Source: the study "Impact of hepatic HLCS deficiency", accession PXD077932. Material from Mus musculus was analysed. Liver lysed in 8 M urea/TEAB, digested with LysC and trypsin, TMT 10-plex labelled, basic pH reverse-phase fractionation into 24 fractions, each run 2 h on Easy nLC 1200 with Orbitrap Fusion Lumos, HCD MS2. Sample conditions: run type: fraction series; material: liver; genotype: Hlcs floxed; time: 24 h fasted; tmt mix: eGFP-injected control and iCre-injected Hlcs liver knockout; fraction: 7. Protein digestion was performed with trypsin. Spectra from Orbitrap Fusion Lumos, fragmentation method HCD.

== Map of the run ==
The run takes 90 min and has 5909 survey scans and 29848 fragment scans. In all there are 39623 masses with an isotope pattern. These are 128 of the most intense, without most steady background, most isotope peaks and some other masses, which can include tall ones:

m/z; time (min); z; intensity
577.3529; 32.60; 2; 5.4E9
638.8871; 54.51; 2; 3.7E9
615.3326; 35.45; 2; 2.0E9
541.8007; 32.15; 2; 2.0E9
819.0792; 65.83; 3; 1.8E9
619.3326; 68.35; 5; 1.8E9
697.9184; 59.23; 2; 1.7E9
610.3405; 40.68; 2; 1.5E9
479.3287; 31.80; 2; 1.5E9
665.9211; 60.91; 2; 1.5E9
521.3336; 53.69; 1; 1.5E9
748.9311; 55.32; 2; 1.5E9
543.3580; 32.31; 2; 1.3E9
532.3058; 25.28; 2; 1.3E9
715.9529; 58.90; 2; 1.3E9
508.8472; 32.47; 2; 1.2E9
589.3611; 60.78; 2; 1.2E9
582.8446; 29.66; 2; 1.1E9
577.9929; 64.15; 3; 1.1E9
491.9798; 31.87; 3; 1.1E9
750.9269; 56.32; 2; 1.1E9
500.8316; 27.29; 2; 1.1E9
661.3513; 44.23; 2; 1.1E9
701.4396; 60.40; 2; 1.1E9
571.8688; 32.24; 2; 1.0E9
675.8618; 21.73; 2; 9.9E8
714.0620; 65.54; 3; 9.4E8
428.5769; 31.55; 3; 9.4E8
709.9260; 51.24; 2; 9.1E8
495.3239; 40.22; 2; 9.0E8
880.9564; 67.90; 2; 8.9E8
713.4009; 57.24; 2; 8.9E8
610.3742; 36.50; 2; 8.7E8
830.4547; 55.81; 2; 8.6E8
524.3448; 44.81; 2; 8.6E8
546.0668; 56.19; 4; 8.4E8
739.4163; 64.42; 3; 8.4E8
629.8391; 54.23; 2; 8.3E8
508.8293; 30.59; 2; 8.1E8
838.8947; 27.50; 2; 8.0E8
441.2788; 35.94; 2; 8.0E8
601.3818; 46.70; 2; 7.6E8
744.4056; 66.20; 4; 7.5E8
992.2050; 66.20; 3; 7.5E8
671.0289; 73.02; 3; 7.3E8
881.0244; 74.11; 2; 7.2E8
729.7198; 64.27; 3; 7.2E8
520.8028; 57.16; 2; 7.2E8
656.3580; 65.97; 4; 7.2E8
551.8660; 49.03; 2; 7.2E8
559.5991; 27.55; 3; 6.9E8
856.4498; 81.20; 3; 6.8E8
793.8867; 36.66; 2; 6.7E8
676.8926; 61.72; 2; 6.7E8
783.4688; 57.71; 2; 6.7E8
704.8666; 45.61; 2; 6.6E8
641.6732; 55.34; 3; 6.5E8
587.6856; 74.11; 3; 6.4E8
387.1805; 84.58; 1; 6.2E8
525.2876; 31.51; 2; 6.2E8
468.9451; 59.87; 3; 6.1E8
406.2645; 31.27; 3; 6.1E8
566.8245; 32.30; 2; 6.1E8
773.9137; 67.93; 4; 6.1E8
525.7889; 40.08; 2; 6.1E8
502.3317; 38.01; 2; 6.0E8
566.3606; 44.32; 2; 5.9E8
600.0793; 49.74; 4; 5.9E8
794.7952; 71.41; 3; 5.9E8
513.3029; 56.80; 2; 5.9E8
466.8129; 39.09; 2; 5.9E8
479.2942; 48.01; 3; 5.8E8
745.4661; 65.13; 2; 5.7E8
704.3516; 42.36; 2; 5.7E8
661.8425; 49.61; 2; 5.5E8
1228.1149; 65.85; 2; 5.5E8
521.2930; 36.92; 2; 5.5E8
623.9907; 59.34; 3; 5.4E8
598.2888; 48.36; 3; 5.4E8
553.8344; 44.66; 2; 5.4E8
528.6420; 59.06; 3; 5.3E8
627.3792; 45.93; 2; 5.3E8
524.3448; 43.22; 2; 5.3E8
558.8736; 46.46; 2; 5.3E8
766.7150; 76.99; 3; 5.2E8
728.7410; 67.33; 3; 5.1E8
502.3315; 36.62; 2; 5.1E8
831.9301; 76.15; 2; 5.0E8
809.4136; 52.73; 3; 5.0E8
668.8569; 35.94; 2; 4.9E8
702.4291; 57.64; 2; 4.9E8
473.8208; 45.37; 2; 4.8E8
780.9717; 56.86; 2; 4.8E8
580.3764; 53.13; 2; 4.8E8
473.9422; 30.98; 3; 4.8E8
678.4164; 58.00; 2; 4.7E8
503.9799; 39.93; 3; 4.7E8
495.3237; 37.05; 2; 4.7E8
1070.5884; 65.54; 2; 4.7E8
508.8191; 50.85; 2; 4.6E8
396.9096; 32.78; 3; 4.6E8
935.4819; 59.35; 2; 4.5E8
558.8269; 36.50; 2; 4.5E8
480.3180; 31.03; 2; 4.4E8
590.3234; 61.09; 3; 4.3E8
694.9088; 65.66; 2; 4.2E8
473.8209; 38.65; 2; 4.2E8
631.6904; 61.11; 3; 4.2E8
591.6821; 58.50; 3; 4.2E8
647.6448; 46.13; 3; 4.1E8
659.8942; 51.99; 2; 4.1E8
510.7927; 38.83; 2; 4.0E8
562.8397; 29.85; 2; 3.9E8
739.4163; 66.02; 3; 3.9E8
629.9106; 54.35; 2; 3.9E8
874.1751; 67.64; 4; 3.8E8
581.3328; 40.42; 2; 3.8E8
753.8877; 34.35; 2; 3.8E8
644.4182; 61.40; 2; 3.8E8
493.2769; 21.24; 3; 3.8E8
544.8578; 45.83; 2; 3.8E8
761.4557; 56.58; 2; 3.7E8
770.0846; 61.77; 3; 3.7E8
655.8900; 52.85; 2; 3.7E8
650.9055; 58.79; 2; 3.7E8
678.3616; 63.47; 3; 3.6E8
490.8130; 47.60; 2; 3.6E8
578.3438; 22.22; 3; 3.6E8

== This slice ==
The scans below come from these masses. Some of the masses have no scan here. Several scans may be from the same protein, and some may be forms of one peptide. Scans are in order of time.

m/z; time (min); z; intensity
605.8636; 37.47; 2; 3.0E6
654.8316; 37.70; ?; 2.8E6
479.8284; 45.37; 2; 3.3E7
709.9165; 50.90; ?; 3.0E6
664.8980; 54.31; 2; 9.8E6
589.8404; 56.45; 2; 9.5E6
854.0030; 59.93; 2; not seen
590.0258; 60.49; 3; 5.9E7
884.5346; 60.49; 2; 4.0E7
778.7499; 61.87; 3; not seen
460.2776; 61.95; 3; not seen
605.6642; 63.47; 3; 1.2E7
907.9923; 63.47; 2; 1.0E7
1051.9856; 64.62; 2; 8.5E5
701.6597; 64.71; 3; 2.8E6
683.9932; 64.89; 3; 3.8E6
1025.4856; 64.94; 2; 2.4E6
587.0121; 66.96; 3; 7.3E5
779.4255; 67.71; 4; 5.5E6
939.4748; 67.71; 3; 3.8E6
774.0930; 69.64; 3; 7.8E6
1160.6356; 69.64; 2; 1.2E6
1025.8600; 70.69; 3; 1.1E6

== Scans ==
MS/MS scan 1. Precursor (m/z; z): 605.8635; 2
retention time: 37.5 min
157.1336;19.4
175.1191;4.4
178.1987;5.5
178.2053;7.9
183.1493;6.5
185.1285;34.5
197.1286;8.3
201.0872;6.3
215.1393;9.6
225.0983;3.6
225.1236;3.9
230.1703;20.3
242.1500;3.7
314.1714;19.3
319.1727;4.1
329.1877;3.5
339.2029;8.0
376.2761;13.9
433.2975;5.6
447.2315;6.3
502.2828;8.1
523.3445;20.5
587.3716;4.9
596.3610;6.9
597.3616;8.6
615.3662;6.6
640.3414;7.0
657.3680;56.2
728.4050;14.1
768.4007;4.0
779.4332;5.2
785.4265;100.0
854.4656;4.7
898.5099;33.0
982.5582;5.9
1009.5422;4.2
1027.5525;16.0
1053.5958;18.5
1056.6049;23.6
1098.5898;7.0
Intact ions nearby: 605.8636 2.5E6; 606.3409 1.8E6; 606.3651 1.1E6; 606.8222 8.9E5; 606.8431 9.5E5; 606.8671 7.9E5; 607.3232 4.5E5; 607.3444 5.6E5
Annotation: 376.2761 = y1 +K[+229.1629] | 433.2975 = y2 +G | 596.3610 = y3 +Y | 502.2828 = b4 | 615.3662 = b5 +I | 587.3716 = a5 | 230.1703 = cleaved tag
Ranking:
1. [+229.1629]-GGASIYGK[+229.1629], probability 0.90

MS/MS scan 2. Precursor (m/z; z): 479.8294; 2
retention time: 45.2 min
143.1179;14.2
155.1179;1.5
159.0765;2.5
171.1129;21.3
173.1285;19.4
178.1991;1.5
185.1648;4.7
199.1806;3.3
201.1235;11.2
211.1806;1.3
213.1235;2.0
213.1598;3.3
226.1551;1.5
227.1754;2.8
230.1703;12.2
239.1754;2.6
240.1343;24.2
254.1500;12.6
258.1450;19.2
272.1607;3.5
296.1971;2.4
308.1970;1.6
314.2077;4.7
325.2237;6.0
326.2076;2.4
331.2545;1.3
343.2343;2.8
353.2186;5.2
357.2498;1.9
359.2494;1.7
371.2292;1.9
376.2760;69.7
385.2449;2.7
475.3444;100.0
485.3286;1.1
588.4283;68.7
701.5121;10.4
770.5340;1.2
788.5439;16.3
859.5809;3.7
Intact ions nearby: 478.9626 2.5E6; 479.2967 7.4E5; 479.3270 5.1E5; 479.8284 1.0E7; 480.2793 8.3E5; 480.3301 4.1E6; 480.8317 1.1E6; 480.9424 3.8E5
Annotation: 376.2760 = y1 +K[+229.1629] | 475.3444 = y2 +V | 588.4283 = y3 +L | 701.5121 = y4 +L | 788.5439 = y5 +S | 859.5809 = y6 +A | 171.1129 = b2 +VA | 258.1450 = b3 +S | 371.2292 = b4 +L | 359.2494 = y1-NH3 | 770.5340 = y5-H2O | 240.1343 = b3-H2O | 353.2186 = b4-H2O | 143.1179 = a2 | 343.2343 = a4 | 159.0765 = AS internal | 173.1285 = SL-CO internal | 185.1648 = LV-CO internal | 199.1806 = LL-CO internal | 201.1235 = SL internal | 213.1598 = LV internal | 227.1754 = LL internal | 254.1500 = ASL-H2O internal | 272.1607 = ASL internal | 296.1971 = SLL-H2O internal | 314.2077 = SLL internal | 385.2449 = ASLL internal | 230.1703 = cleaved tag
Ranking:
1. VASLLVK[+229.1629], probability 0.99

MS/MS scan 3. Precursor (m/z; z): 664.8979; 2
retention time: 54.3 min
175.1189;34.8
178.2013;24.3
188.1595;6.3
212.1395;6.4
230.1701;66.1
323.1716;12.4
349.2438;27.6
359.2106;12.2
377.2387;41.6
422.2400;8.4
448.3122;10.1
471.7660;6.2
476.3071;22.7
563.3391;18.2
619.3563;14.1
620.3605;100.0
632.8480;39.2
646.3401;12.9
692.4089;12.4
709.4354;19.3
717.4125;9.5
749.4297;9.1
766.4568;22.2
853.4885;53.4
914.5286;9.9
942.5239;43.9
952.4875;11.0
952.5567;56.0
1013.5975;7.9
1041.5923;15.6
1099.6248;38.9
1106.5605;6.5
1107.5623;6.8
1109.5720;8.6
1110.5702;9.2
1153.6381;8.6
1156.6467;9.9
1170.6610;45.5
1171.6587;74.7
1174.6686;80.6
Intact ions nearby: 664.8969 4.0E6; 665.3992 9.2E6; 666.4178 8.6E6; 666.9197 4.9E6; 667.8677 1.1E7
Annotation: 175.1189 = y1 +R | 709.4354 = y6 | 766.4568 = y7 +G | 853.4885 = y8 +S | 952.5567 = y9 +V | 377.2387 = b1 +[+229.1629]-F | 476.3071 = b2 +V | 563.3391 = b3 +S | 620.3605 = b4 +G | 717.4125 = b5 +P | 942.5239 = b7 +PQ | 1041.5923 = b8 +V | 692.4089 = y6-NH3 | 749.4297 = y7-NH3 | 349.2438 = a1 | 448.3122 = a2 | 914.5286 = a7 | 1013.5975 = a8 | 323.1716 = PPQ internal | 422.2400 = PPQV internal | 230.1701 = cleaved tag
Ranking:
1. [+229.1629]-FVSGPPQVIR, probability 0.99

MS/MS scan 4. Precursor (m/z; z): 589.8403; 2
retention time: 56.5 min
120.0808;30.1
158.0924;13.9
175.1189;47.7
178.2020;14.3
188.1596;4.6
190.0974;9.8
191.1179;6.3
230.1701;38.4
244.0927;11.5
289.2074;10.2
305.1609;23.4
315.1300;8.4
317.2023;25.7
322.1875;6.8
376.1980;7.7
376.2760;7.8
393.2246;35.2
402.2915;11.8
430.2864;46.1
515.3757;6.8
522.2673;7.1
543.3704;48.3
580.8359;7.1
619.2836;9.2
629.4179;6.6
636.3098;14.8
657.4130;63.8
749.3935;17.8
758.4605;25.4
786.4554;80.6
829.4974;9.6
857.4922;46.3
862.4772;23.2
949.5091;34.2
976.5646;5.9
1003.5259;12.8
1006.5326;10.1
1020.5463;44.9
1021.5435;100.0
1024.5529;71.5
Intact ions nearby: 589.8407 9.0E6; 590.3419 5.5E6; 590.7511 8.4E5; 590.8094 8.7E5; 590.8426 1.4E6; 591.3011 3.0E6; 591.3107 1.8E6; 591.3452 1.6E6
Annotation: 175.1189 = y1 +R | 322.1875 = y2 +F | 393.2246 = y3 +A | 522.2673 = y4 +E | 636.3098 = y5 +N | 749.3935 = y6 +I | 862.4772 = y7 +L | 317.2023 = b1 +[+229.1629]-S | 430.2864 = b2 +L | 543.3704 = b3 +I | 657.4130 = b4 +N | 786.4554 = b5 +E | 857.4922 = b6 +A | 158.0924 = y1-NH3 | 305.1609 = y2-NH3 | 376.1980 = y3-NH3 | 619.2836 = y5-NH3 | 289.2074 = a1 | 402.2915 = a2 | 515.3757 = a3 | 629.4179 = a4 | 758.4605 = a5 | 829.4974 = a6 | 580.8359 = prec-H2O²⁺ | 244.0927 = NE internal | 315.1300 = NEA internal | 120.0808 = Imm-F | 230.1701 = cleaved tag
Ranking:
1. [+229.1629]-SLINEAFR, probability 0.99

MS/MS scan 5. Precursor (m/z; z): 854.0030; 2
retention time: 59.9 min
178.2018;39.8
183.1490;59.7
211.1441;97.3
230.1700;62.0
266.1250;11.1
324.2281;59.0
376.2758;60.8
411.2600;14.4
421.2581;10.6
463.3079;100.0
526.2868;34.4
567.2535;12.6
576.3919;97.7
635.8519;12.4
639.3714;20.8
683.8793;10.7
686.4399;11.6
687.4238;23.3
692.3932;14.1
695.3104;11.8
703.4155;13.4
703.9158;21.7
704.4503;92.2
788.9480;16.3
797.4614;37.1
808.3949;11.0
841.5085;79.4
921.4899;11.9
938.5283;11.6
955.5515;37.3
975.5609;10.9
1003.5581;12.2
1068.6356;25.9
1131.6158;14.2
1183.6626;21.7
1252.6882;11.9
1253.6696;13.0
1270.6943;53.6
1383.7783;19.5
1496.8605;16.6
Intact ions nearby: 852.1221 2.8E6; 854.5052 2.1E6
Annotation: 376.2758 = y1 +K[+229.1629] | 463.3079 = y2 +S | 576.3919 = y3 +I | 704.4503 = y4 +Q | 841.5085 = y5 +H | 955.5515 = y6 +N | 1068.6356 = y7 +L | 1183.6626 = y8 +D | 1270.6943 = y9 +S | 635.8519 = y9²⁺ | 1383.7783 = y10 +L | 692.3932 = y10²⁺ | 1496.8605 = y11 +L | 797.4614 = y12²⁺ +P | 211.1441 = b2 +IP | 324.2281 = b3 +L | 639.3714 = b6 +LSD | 1003.5581 = b9 +LNH | 1131.6158 = b10 +Q | 686.4399 = y4-H2O | 687.4238 = y4-NH3 | 938.5283 = y6-NH3 | 1252.6882 = y9-H2O | 1253.6696 = y9-NH3 | 683.8793 = y10-NH3²⁺ | 788.9480 = y12-NH3²⁺ | 183.1490 = a2 | 975.5609 = a9 | 266.1250 = HQ internal | 411.2600 = PLLS internal | 526.2868 = PLLSD internal | 230.1700 = cleaved tag
Ranking:
1. IPLLSDLNHQISK[+229.1629], probability 0.99

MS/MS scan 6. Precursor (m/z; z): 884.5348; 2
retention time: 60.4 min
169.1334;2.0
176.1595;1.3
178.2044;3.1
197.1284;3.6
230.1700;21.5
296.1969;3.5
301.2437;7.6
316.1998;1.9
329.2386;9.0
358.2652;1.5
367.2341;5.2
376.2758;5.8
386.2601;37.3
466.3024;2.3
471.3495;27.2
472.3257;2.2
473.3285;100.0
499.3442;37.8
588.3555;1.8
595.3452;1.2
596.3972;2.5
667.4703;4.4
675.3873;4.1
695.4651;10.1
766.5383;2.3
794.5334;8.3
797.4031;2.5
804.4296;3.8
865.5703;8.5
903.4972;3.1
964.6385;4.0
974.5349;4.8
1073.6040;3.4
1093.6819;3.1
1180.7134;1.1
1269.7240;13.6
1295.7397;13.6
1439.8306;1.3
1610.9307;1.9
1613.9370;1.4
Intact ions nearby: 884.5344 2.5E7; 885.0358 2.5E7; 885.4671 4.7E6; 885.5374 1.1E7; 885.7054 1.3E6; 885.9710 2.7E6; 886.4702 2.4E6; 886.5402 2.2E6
Annotation: 376.2758 = y1 +K[+229.1629] | 473.3285 = y2 +P | 588.3555 = y3 +D | 675.3873 = y4 +S | 804.4296 = y5 +E | 903.4972 = y6 +V | 974.5349 = y7 +A | 1073.6040 = y8 +V | 1269.7240 = y10 +PV | 1439.8306 = y12 +GI | 329.2386 = b1 +[+229.1629]-V | 386.2601 = b2 +G | 499.3442 = b3 +I | 596.3972 = b4 +P | 695.4651 = b5 +V | 794.5334 = b6 +V | 865.5703 = b7 +A | 964.6385 = b8 +V | 1093.6819 = b9 +E | 1180.7134 = b10 +S | 1295.7397 = b11 +D | 301.2437 = a1 | 358.2652 = a2 | 471.3495 = a3 | 667.4703 = a5 | 766.5383 = a6 | 169.1334 = PV-CO internal | 197.1284 = PV internal | 296.1969 = PVV internal | 367.2341 = GIPV internal | 466.3024 = PVVAV internal | 595.3452 = PVVAVE internal | 230.1700 = cleaved tag
Ranking:
1. [+229.1629]-VGIPVVAVESDPK[+229.1629], probability 0.99

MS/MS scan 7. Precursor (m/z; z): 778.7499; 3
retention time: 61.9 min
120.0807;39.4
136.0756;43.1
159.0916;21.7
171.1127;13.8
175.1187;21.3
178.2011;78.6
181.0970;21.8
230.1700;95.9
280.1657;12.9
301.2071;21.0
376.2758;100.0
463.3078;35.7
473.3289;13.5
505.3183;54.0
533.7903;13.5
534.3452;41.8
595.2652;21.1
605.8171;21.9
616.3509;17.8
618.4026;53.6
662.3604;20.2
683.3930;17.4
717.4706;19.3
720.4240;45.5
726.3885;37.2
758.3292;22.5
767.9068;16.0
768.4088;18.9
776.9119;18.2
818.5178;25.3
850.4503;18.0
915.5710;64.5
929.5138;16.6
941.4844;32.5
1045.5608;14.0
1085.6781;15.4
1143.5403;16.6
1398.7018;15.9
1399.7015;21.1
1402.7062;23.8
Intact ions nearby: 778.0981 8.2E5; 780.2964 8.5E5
Annotation: 376.2758 = y1 +K[+229.1629] | 505.3183 = y2 +E | 618.4026 = y3 +L | 717.4706 = y4 +V | 818.5178 = y5 +T | 915.5710 = y6 +P | 1085.6781 = y8 +GL | 595.2652 = b6 | 758.3292 = b7 +Y | 136.0756 = Imm-Y | 230.1700 = cleaved tag
Ranking:
1. HVGGPM[+15.9949]YYAASVGLPTVLEK[+229.1629], probability 0.85
2. anything else, probability 0.15

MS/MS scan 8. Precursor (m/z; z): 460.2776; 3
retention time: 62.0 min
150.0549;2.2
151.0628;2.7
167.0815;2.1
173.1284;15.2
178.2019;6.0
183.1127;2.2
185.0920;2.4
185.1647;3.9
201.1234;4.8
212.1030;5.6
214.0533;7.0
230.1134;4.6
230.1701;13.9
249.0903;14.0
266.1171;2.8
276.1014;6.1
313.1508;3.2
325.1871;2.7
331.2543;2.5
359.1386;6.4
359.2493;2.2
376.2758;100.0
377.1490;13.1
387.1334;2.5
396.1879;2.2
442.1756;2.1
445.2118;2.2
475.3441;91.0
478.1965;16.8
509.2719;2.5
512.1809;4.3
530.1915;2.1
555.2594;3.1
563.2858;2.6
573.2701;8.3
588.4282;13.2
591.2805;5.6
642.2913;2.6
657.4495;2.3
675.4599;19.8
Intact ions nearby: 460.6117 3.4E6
Annotation: 376.2758 = y1 +K[+229.1629] | 475.3441 = y2 +V | 588.4282 = y3 +L | 675.4599 = y4 +S | 249.0903 = b2 +TM[+15.9949] | 377.1490 = b3 +Q | 478.1965 = b4 +T | 591.2805 = b5 +L | 359.2493 = y1-NH3 | 657.4495 = y4-H2O | 185.0920 = b2-CH4SO | 313.1508 = b3-CH4SO | 359.1386 = b3-H2O | 573.2701 = b5-H2O | 563.2858 = a5 | 173.1284 = LS-CO internal | 183.1127 = LS-H2O internal | 201.1234 = LS internal | 212.1030 = QT-H2O internal | 230.1134 = QT internal | 276.1014 = M[+15.9949]Q internal | 230.1701 = cleaved tag
Ranking:
1. TM[+15.9949]QTLLSLVK[+229.1629], probability 0.99

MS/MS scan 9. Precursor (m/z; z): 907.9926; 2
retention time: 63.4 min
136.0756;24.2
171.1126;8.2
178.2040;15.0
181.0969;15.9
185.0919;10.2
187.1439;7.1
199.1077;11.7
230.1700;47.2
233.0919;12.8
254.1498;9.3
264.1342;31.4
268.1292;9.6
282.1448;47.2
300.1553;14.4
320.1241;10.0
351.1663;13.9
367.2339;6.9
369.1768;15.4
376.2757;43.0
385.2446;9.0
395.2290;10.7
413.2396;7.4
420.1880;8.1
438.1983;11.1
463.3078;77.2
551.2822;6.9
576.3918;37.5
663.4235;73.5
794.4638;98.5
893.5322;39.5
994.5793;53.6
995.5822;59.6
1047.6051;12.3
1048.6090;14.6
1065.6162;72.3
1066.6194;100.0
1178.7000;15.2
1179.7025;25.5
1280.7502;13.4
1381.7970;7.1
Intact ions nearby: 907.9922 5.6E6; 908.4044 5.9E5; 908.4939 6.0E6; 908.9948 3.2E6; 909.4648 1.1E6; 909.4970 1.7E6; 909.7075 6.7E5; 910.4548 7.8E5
Annotation: 376.2757 = y1 +K[+229.1629] | 463.3078 = y2 +S | 576.3918 = y3 +L | 663.4235 = y4 +S | 794.4638 = y5 +M | 893.5322 = y6 +V | 994.5793 = y7 +T | 1065.6162 = y8 +A | 1178.7000 = y9 +I | 1047.6051 = y8-H2O | 233.0919 = b2-H2O | 320.1241 = b3-H2O | 171.1126 = PT-CO internal | 181.0969 = PT-H2O internal | 185.0919 = SP internal | 199.1077 = PT internal | 282.1448 = PTT-H2O internal | 300.1553 = PTT internal | 385.2446 = IATV internal | 413.2396 = PTTI internal | 136.0756 = Imm-Y | 230.1700 = cleaved tag | 995.5822 = y7 isotope | 1048.6090 = y8-H2O isotope
Ranking:
1. YSSPTTIATVMSLSK[+229.1629], probability 0.99

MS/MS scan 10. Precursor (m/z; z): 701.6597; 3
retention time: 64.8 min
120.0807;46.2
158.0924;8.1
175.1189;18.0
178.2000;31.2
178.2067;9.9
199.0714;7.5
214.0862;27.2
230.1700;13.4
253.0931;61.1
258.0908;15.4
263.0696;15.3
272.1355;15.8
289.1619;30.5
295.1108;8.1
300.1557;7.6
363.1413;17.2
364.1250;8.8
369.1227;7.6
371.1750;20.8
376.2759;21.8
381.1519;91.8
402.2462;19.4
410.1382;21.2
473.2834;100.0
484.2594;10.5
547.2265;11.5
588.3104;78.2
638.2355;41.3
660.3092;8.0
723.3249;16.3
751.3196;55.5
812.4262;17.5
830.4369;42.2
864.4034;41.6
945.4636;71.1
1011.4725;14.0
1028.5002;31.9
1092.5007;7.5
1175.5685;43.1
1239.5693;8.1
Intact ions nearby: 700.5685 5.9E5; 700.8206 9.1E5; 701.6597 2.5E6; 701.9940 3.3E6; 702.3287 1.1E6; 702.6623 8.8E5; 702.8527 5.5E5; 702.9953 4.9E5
Annotation: 175.1189 = y1 +R | 289.1619 = y3 +GG | 402.2462 = y4 +I | 473.2834 = y5 +A | 588.3104 = y6 +D | 830.4369 = y8 +EI | 945.4636 = y9 +D | 1092.5007 = y10 +M[+15.9949] | 1239.5693 = y11 +F | 253.0931 = b2 +DH | 381.1519 = b3 +Q | 638.2355 = b5 +PC[+57.0215] | 751.3196 = b6 +I | 864.4034 = b7 +I | 1011.4725 = b8 +F | 158.0924 = y1-NH3 | 272.1355 = y3-NH3 | 812.4262 = y8-H2O | 1028.5002 = y10-CH4SO | 1175.5685 = y11-CH4SO | 363.1413 = b3-H2O | 364.1250 = b3-NH3 | 723.3249 = a6 | 258.0908 = PC[+57.0215] internal | 263.0696 = M[+15.9949]D internal | 295.1108 = FM[+15.9949] internal | 300.1557 = IDA internal | 371.1750 = PC[+57.0215]I internal | 410.1382 = FM[+15.9949]D internal | 484.2594 = PC[+57.0215]II internal | 120.0807 = Imm-F
Ranking:
1. DHQPC[+57.0215]IIFM[+15.9949]DEIDAIGGR, probability 0.99

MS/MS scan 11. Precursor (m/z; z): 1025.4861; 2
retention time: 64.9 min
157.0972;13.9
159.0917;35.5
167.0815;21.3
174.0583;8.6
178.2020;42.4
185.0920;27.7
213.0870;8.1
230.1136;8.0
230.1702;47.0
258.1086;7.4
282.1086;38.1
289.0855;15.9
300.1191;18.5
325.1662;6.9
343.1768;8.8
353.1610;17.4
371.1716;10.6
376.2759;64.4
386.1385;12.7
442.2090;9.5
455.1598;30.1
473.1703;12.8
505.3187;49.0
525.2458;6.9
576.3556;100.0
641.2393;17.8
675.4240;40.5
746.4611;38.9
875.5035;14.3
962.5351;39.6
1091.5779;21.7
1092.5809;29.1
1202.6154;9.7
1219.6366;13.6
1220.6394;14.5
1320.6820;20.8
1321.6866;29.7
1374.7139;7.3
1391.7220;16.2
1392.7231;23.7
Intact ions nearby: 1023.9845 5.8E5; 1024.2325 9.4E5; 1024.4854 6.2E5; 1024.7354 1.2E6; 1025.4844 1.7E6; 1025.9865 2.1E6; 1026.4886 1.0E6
Annotation: 376.2759 = y1 +K[+229.1629] | 505.3187 = y2 +E | 576.3556 = y3 +A | 675.4240 = y4 +V | 746.4611 = y5 +A | 875.5035 = y6 +E | 962.5351 = y7 +S | 1091.5779 = y8 +E | 1219.6366 = y9 +Q | 1320.6820 = y10 +T | 1391.7220 = y11 +A | 174.0583 = b1 +[+42.0106]-M | 289.0855 = b2 +D | 386.1385 = b3 +P | 473.1703 = b4 +S | 1202.6154 = y9-NH3 | 455.1598 = b4-H2O | 641.2393 = b5-H2O | 157.0972 = PS-CO internal | 167.0815 = PS-H2O internal | 185.0920 = PS internal | 213.0870 = DP internal | 230.1136 = TQ internal | 258.1086 = QE internal | 282.1086 = DPS-H2O internal | 300.1191 = DPS internal | 353.1610 = PSW-H2O internal | 371.1716 = PSW internal | 442.2090 = PSWA internal | 159.0917 = Imm-W | 230.1702 = cleaved tag | 1092.5809 = y8 isotope | 1220.6394 = y9 isotope | 1321.6866 = y10 isotope | 1392.7231 = y11 isotope
Ranking:
1. [+42.0106]-MDPSWATQESEAVAEK[+229.1629], probability 0.99

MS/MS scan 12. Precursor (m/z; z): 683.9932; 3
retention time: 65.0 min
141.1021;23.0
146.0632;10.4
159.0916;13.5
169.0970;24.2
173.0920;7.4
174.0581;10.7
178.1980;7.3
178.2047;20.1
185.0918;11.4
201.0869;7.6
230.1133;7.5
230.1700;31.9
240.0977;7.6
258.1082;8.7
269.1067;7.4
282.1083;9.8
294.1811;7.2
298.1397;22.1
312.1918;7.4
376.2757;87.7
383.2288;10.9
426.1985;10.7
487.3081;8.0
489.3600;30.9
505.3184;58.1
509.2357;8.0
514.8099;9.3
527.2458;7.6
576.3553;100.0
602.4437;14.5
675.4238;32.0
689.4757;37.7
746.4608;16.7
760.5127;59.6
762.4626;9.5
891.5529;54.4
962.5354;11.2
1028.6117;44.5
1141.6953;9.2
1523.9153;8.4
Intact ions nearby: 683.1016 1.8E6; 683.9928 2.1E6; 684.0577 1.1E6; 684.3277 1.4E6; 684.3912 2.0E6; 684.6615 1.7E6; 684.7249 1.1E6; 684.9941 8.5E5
Same neutral mass as scan 11, in a different charge state and at about the same time. Shared peaks include that scan's b1, y1, y2, y3, y4, y5 and y7.
Annotation: 376.2757 = y1 +K[+229.1629] | 505.3184 = y2 +E | 576.3553 = y3 +A | 675.4238 = y4 +V | 746.4608 = y5 +A | 962.5354 = y7 +SE | 174.0581 = b1 +[+42.0106]-M | 487.3081 = y2-H2O | 146.0632 = a1 | 159.0916 = Imm-W | 230.1700 = cleaved tag
Ranking:
1. [+42.0106]-MDPSWATQESEAVAEK[+229.1629], probability 0.90

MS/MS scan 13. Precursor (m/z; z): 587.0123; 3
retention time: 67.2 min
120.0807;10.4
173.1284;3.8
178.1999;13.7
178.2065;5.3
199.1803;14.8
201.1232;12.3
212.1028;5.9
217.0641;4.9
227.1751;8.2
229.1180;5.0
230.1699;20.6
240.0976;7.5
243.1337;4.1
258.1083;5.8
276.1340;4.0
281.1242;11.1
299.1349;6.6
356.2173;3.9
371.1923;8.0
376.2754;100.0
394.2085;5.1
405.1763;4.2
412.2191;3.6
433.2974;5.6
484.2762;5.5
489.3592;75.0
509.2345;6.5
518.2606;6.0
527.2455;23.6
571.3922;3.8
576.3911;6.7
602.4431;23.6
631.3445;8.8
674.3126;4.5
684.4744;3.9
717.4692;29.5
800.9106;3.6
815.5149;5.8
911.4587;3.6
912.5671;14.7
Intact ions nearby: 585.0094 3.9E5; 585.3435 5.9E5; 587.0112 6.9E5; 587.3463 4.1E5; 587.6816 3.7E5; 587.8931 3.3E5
Annotation: 376.2754 = y1 +K[+229.1629] | 489.3592 = y2 +L | 602.4431 = y3 +L | 717.4692 = y4 +D | 227.1751 = b2 +IL | 356.2173 = b3 +E | 484.2762 = b4 +Q | 631.3445 = b5 +F | 911.4587 = b9-H2O | 199.1803 = a2 | 173.1284 = SI-CO internal | 201.1232 = SI internal | 212.1028 = PGG internal | 229.1180 = ID internal | 240.0976 = EQ-H2O internal | 243.1337 = LE internal | 258.1083 = EQ internal | 276.1340 = QF internal | 299.1349 = PGGS internal | 371.1923 = LEQ internal | 405.1763 = EQF internal | 412.2191 = PGGSI internal | 518.2606 = LEQF internal | 527.2455 = PGGSID internal | 120.0807 = Imm-F | 230.1699 = cleaved tag
Ranking:
1. ILEQFPGGSIDLLK[+229.1629], probability 0.99

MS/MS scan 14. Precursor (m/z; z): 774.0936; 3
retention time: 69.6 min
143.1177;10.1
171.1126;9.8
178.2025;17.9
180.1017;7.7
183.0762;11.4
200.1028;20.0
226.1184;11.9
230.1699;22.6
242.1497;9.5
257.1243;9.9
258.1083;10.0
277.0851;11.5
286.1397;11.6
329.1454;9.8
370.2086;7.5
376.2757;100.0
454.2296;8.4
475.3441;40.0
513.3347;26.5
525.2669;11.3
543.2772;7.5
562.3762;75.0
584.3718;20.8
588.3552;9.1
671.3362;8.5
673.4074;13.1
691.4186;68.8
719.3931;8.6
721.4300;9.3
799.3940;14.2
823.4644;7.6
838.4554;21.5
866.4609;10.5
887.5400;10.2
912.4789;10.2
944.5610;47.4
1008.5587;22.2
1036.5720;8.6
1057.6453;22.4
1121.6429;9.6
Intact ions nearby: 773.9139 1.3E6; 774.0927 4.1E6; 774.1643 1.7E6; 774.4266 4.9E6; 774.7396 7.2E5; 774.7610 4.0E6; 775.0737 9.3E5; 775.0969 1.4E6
Annotation: 376.2757 = y1 +K[+229.1629] | 475.3441 = y2 +V | 562.3762 = y3 +S | 691.4186 = y4 +E | 838.4554 = y5 +M[+15.9949] | 1008.5587 = y7 +GL | 1121.6429 = y8 +L | 200.1028 = b2 +AQ | 329.1454 = b3 +E | 543.2772 = b5 +TL | 671.3362 = b6 +Q | 799.3940 = b7 +Q | 912.4789 = b8 +L | 673.4074 = y4-H2O | 887.5400 = y6-CH4SO | 944.5610 = y7-CH4SO | 1057.6453 = y8-CH4SO | 183.0762 = b2-NH3 | 525.2669 = b5-H2O | 143.1177 = LG-CO internal | 171.1126 = LG internal | 242.1497 = LQ internal | 257.1243 = QQ internal | 258.1083 = QE internal | 277.0851 = M[+15.9949]E internal | 370.2086 = LQQ internal | 230.1699 = cleaved tag
Ranking:
1. AQETLQQLTSVLGLM[+15.9949]ESVK[+229.1629], probability 0.99

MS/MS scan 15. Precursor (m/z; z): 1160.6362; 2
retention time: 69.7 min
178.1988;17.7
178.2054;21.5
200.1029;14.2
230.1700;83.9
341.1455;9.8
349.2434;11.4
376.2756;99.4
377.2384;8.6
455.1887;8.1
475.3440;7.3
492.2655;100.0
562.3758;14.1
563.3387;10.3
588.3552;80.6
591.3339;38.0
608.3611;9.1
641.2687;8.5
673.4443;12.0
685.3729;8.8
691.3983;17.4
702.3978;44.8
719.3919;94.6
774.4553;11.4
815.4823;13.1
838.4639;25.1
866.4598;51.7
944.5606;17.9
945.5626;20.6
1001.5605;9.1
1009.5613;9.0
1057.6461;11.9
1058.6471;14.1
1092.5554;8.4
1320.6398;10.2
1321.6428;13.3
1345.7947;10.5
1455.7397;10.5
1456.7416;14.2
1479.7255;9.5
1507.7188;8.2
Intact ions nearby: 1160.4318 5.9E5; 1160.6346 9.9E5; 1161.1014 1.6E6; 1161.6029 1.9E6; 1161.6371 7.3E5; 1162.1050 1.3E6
The same neutral mass as scan 14, at another charge and at about the same time. The peaks in common include that scan's b2, y1, y2 and y3.
Annotation: 376.2756 = y1 +K[+229.1629] | 475.3440 = y2 +V | 562.3758 = y3 +S | 200.1029 = b2 +AQ | 774.4553 = y5-CH4SO | 944.5606 = y7-CH4SO | 1057.6461 = y8-CH4SO | 230.1700 = cleaved tag | 945.5626 = y7-CH4SO isotope | 1058.6471 = y8-CH4SO isotope
Ranking:
1. AQETLQQLTSVLGLM[+15.9949]ESVK[+229.1629], probability 0.60
2. anything else, probability 0.40

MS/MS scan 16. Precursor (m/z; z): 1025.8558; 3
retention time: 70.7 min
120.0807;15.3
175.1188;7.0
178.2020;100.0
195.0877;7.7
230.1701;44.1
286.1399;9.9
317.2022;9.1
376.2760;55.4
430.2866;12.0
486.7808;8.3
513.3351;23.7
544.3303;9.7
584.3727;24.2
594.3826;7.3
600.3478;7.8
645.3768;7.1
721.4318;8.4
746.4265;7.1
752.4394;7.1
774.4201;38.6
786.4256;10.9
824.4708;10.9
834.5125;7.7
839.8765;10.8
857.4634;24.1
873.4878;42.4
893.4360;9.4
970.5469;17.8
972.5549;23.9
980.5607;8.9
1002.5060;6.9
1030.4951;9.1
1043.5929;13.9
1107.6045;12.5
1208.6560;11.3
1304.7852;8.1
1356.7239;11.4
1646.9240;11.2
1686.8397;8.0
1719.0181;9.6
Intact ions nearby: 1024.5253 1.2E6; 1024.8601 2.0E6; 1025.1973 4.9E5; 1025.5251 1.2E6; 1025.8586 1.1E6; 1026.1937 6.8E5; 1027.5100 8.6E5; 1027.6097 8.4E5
Annotation: 175.1188 = y1 +R | 600.3478 = y5 | 786.4256 = y6 +W | 857.4634 = y7 +A | 970.5469 = y8 +L | 1107.6045 = y9 +H | 1208.6560 = y10 +T | 317.2022 = b1 +[+229.1629]-S | 430.2866 = b2 +I | 544.3303 = b3 +N | 645.3768 = b4 +T | 774.4201 = b5 +E | 873.4878 = b6 +V | 972.5549 = b7 +V | 1043.5929 = b8 +A | 746.4265 = a5 | 120.0807 = Imm-F | 230.1701 = cleaved tag
Ranking:
1. [+229.1629]-SINTEVVAC[+57.0215]SVDSQFTHLAWINTPR picked at isotope +1, probability 0.80
2. [+229.1629]-SINTEVVAC[+57.0215]SVDSQ[+0.9840]FTHLAWINTPR, probability 0.10

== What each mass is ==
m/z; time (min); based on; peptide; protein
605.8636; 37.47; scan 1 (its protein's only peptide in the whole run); [+229.1629]-GGASIYGK[+229.1629]; Ppil1 (rests on one peptide)
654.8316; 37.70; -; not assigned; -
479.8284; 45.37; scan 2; VASLLVK[+229.1629]; Hprt1
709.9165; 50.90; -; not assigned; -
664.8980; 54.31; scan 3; [+229.1629]-FVSGPPQVIR; Echdc1
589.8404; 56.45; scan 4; [+229.1629]-SLINEAFR; Ehhadh
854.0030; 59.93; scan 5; IPLLSDLNHQISK[+229.1629]; Prdx4
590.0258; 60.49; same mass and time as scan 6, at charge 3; [+229.1629]-VGIPVVAVESDPK[+229.1629]; Ehhadh
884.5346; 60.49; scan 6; [+229.1629]-VGIPVVAVESDPK[+229.1629]; Ehhadh
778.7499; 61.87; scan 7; HVGGPM[+15.9949]YYAASVGLPTVLEK[+229.1629]; Ehhadh
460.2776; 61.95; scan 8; TM[+15.9949]QTLLSLVK[+229.1629]; Hprt1
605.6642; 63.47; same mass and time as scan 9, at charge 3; YSSPTTIATVMSLSK[+229.1629]; Ehhadh
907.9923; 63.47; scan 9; YSSPTTIATVMSLSK[+229.1629]; Ehhadh
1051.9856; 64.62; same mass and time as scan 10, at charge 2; DHQPC[+57.0215]IIFM[+15.9949]DEIDAIGGR; Psmc6
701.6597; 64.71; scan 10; DHQPC[+57.0215]IIFM[+15.9949]DEIDAIGGR; Psmc6
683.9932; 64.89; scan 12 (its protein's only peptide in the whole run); [+42.0106]-MDPSWATQESEAVAEK[+229.1629]; Stard5 (rests on one peptide)
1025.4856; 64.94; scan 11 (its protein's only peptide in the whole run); [+42.0106]-MDPSWATQESEAVAEK[+229.1629]; Stard5 (rests on one peptide)
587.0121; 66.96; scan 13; ILEQFPGGSIDLLK[+229.1629]; Echdc1
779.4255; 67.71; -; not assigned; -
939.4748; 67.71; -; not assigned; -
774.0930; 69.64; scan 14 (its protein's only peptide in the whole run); AQETLQQLTSVLGLM[+15.9949]ESVK[+229.1629]; Plin3 (rests on one peptide)
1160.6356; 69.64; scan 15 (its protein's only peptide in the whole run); AQETLQQLTSVLGLM[+15.9949]ESVK[+229.1629] (uncertain); Plin3, if the peptide is right (rests on one peptide)
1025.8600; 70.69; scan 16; [+229.1629]-SINTEVVAC[+57.0215]SVDSQFTHLAWINTPR picked at isotope +1 (uncertain); Prdx4

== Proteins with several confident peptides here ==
- Scans 2 and 8: 2 peptides of Hypoxanthine-guanine phosphoribosyltransferase (Hprt1, P00493). These scans cover residues 142-151 and 160-166 of its 218 residues.
- Scans 3 and 13: 2 peptides of Ethylmalonyl-CoA decarboxylase (Echdc1, Q9D9V3). These scans cover residues 61-74 and 267-276 of its 322 residues.
- Scans 4, 6, 7 and 9: 4 peptides of Peroxisomal bifunctional enzyme (Ehhadh, Q9DBM2). These scans cover residues 317-329, 445-459, 621-628 and 654-673 of its 718 residues.
- Scans 5 and 16: 2 peptides of Peroxiredoxin-4 (Prdx4, O08807). These scans cover residues 143-167 and 177-189 of its 274 residues.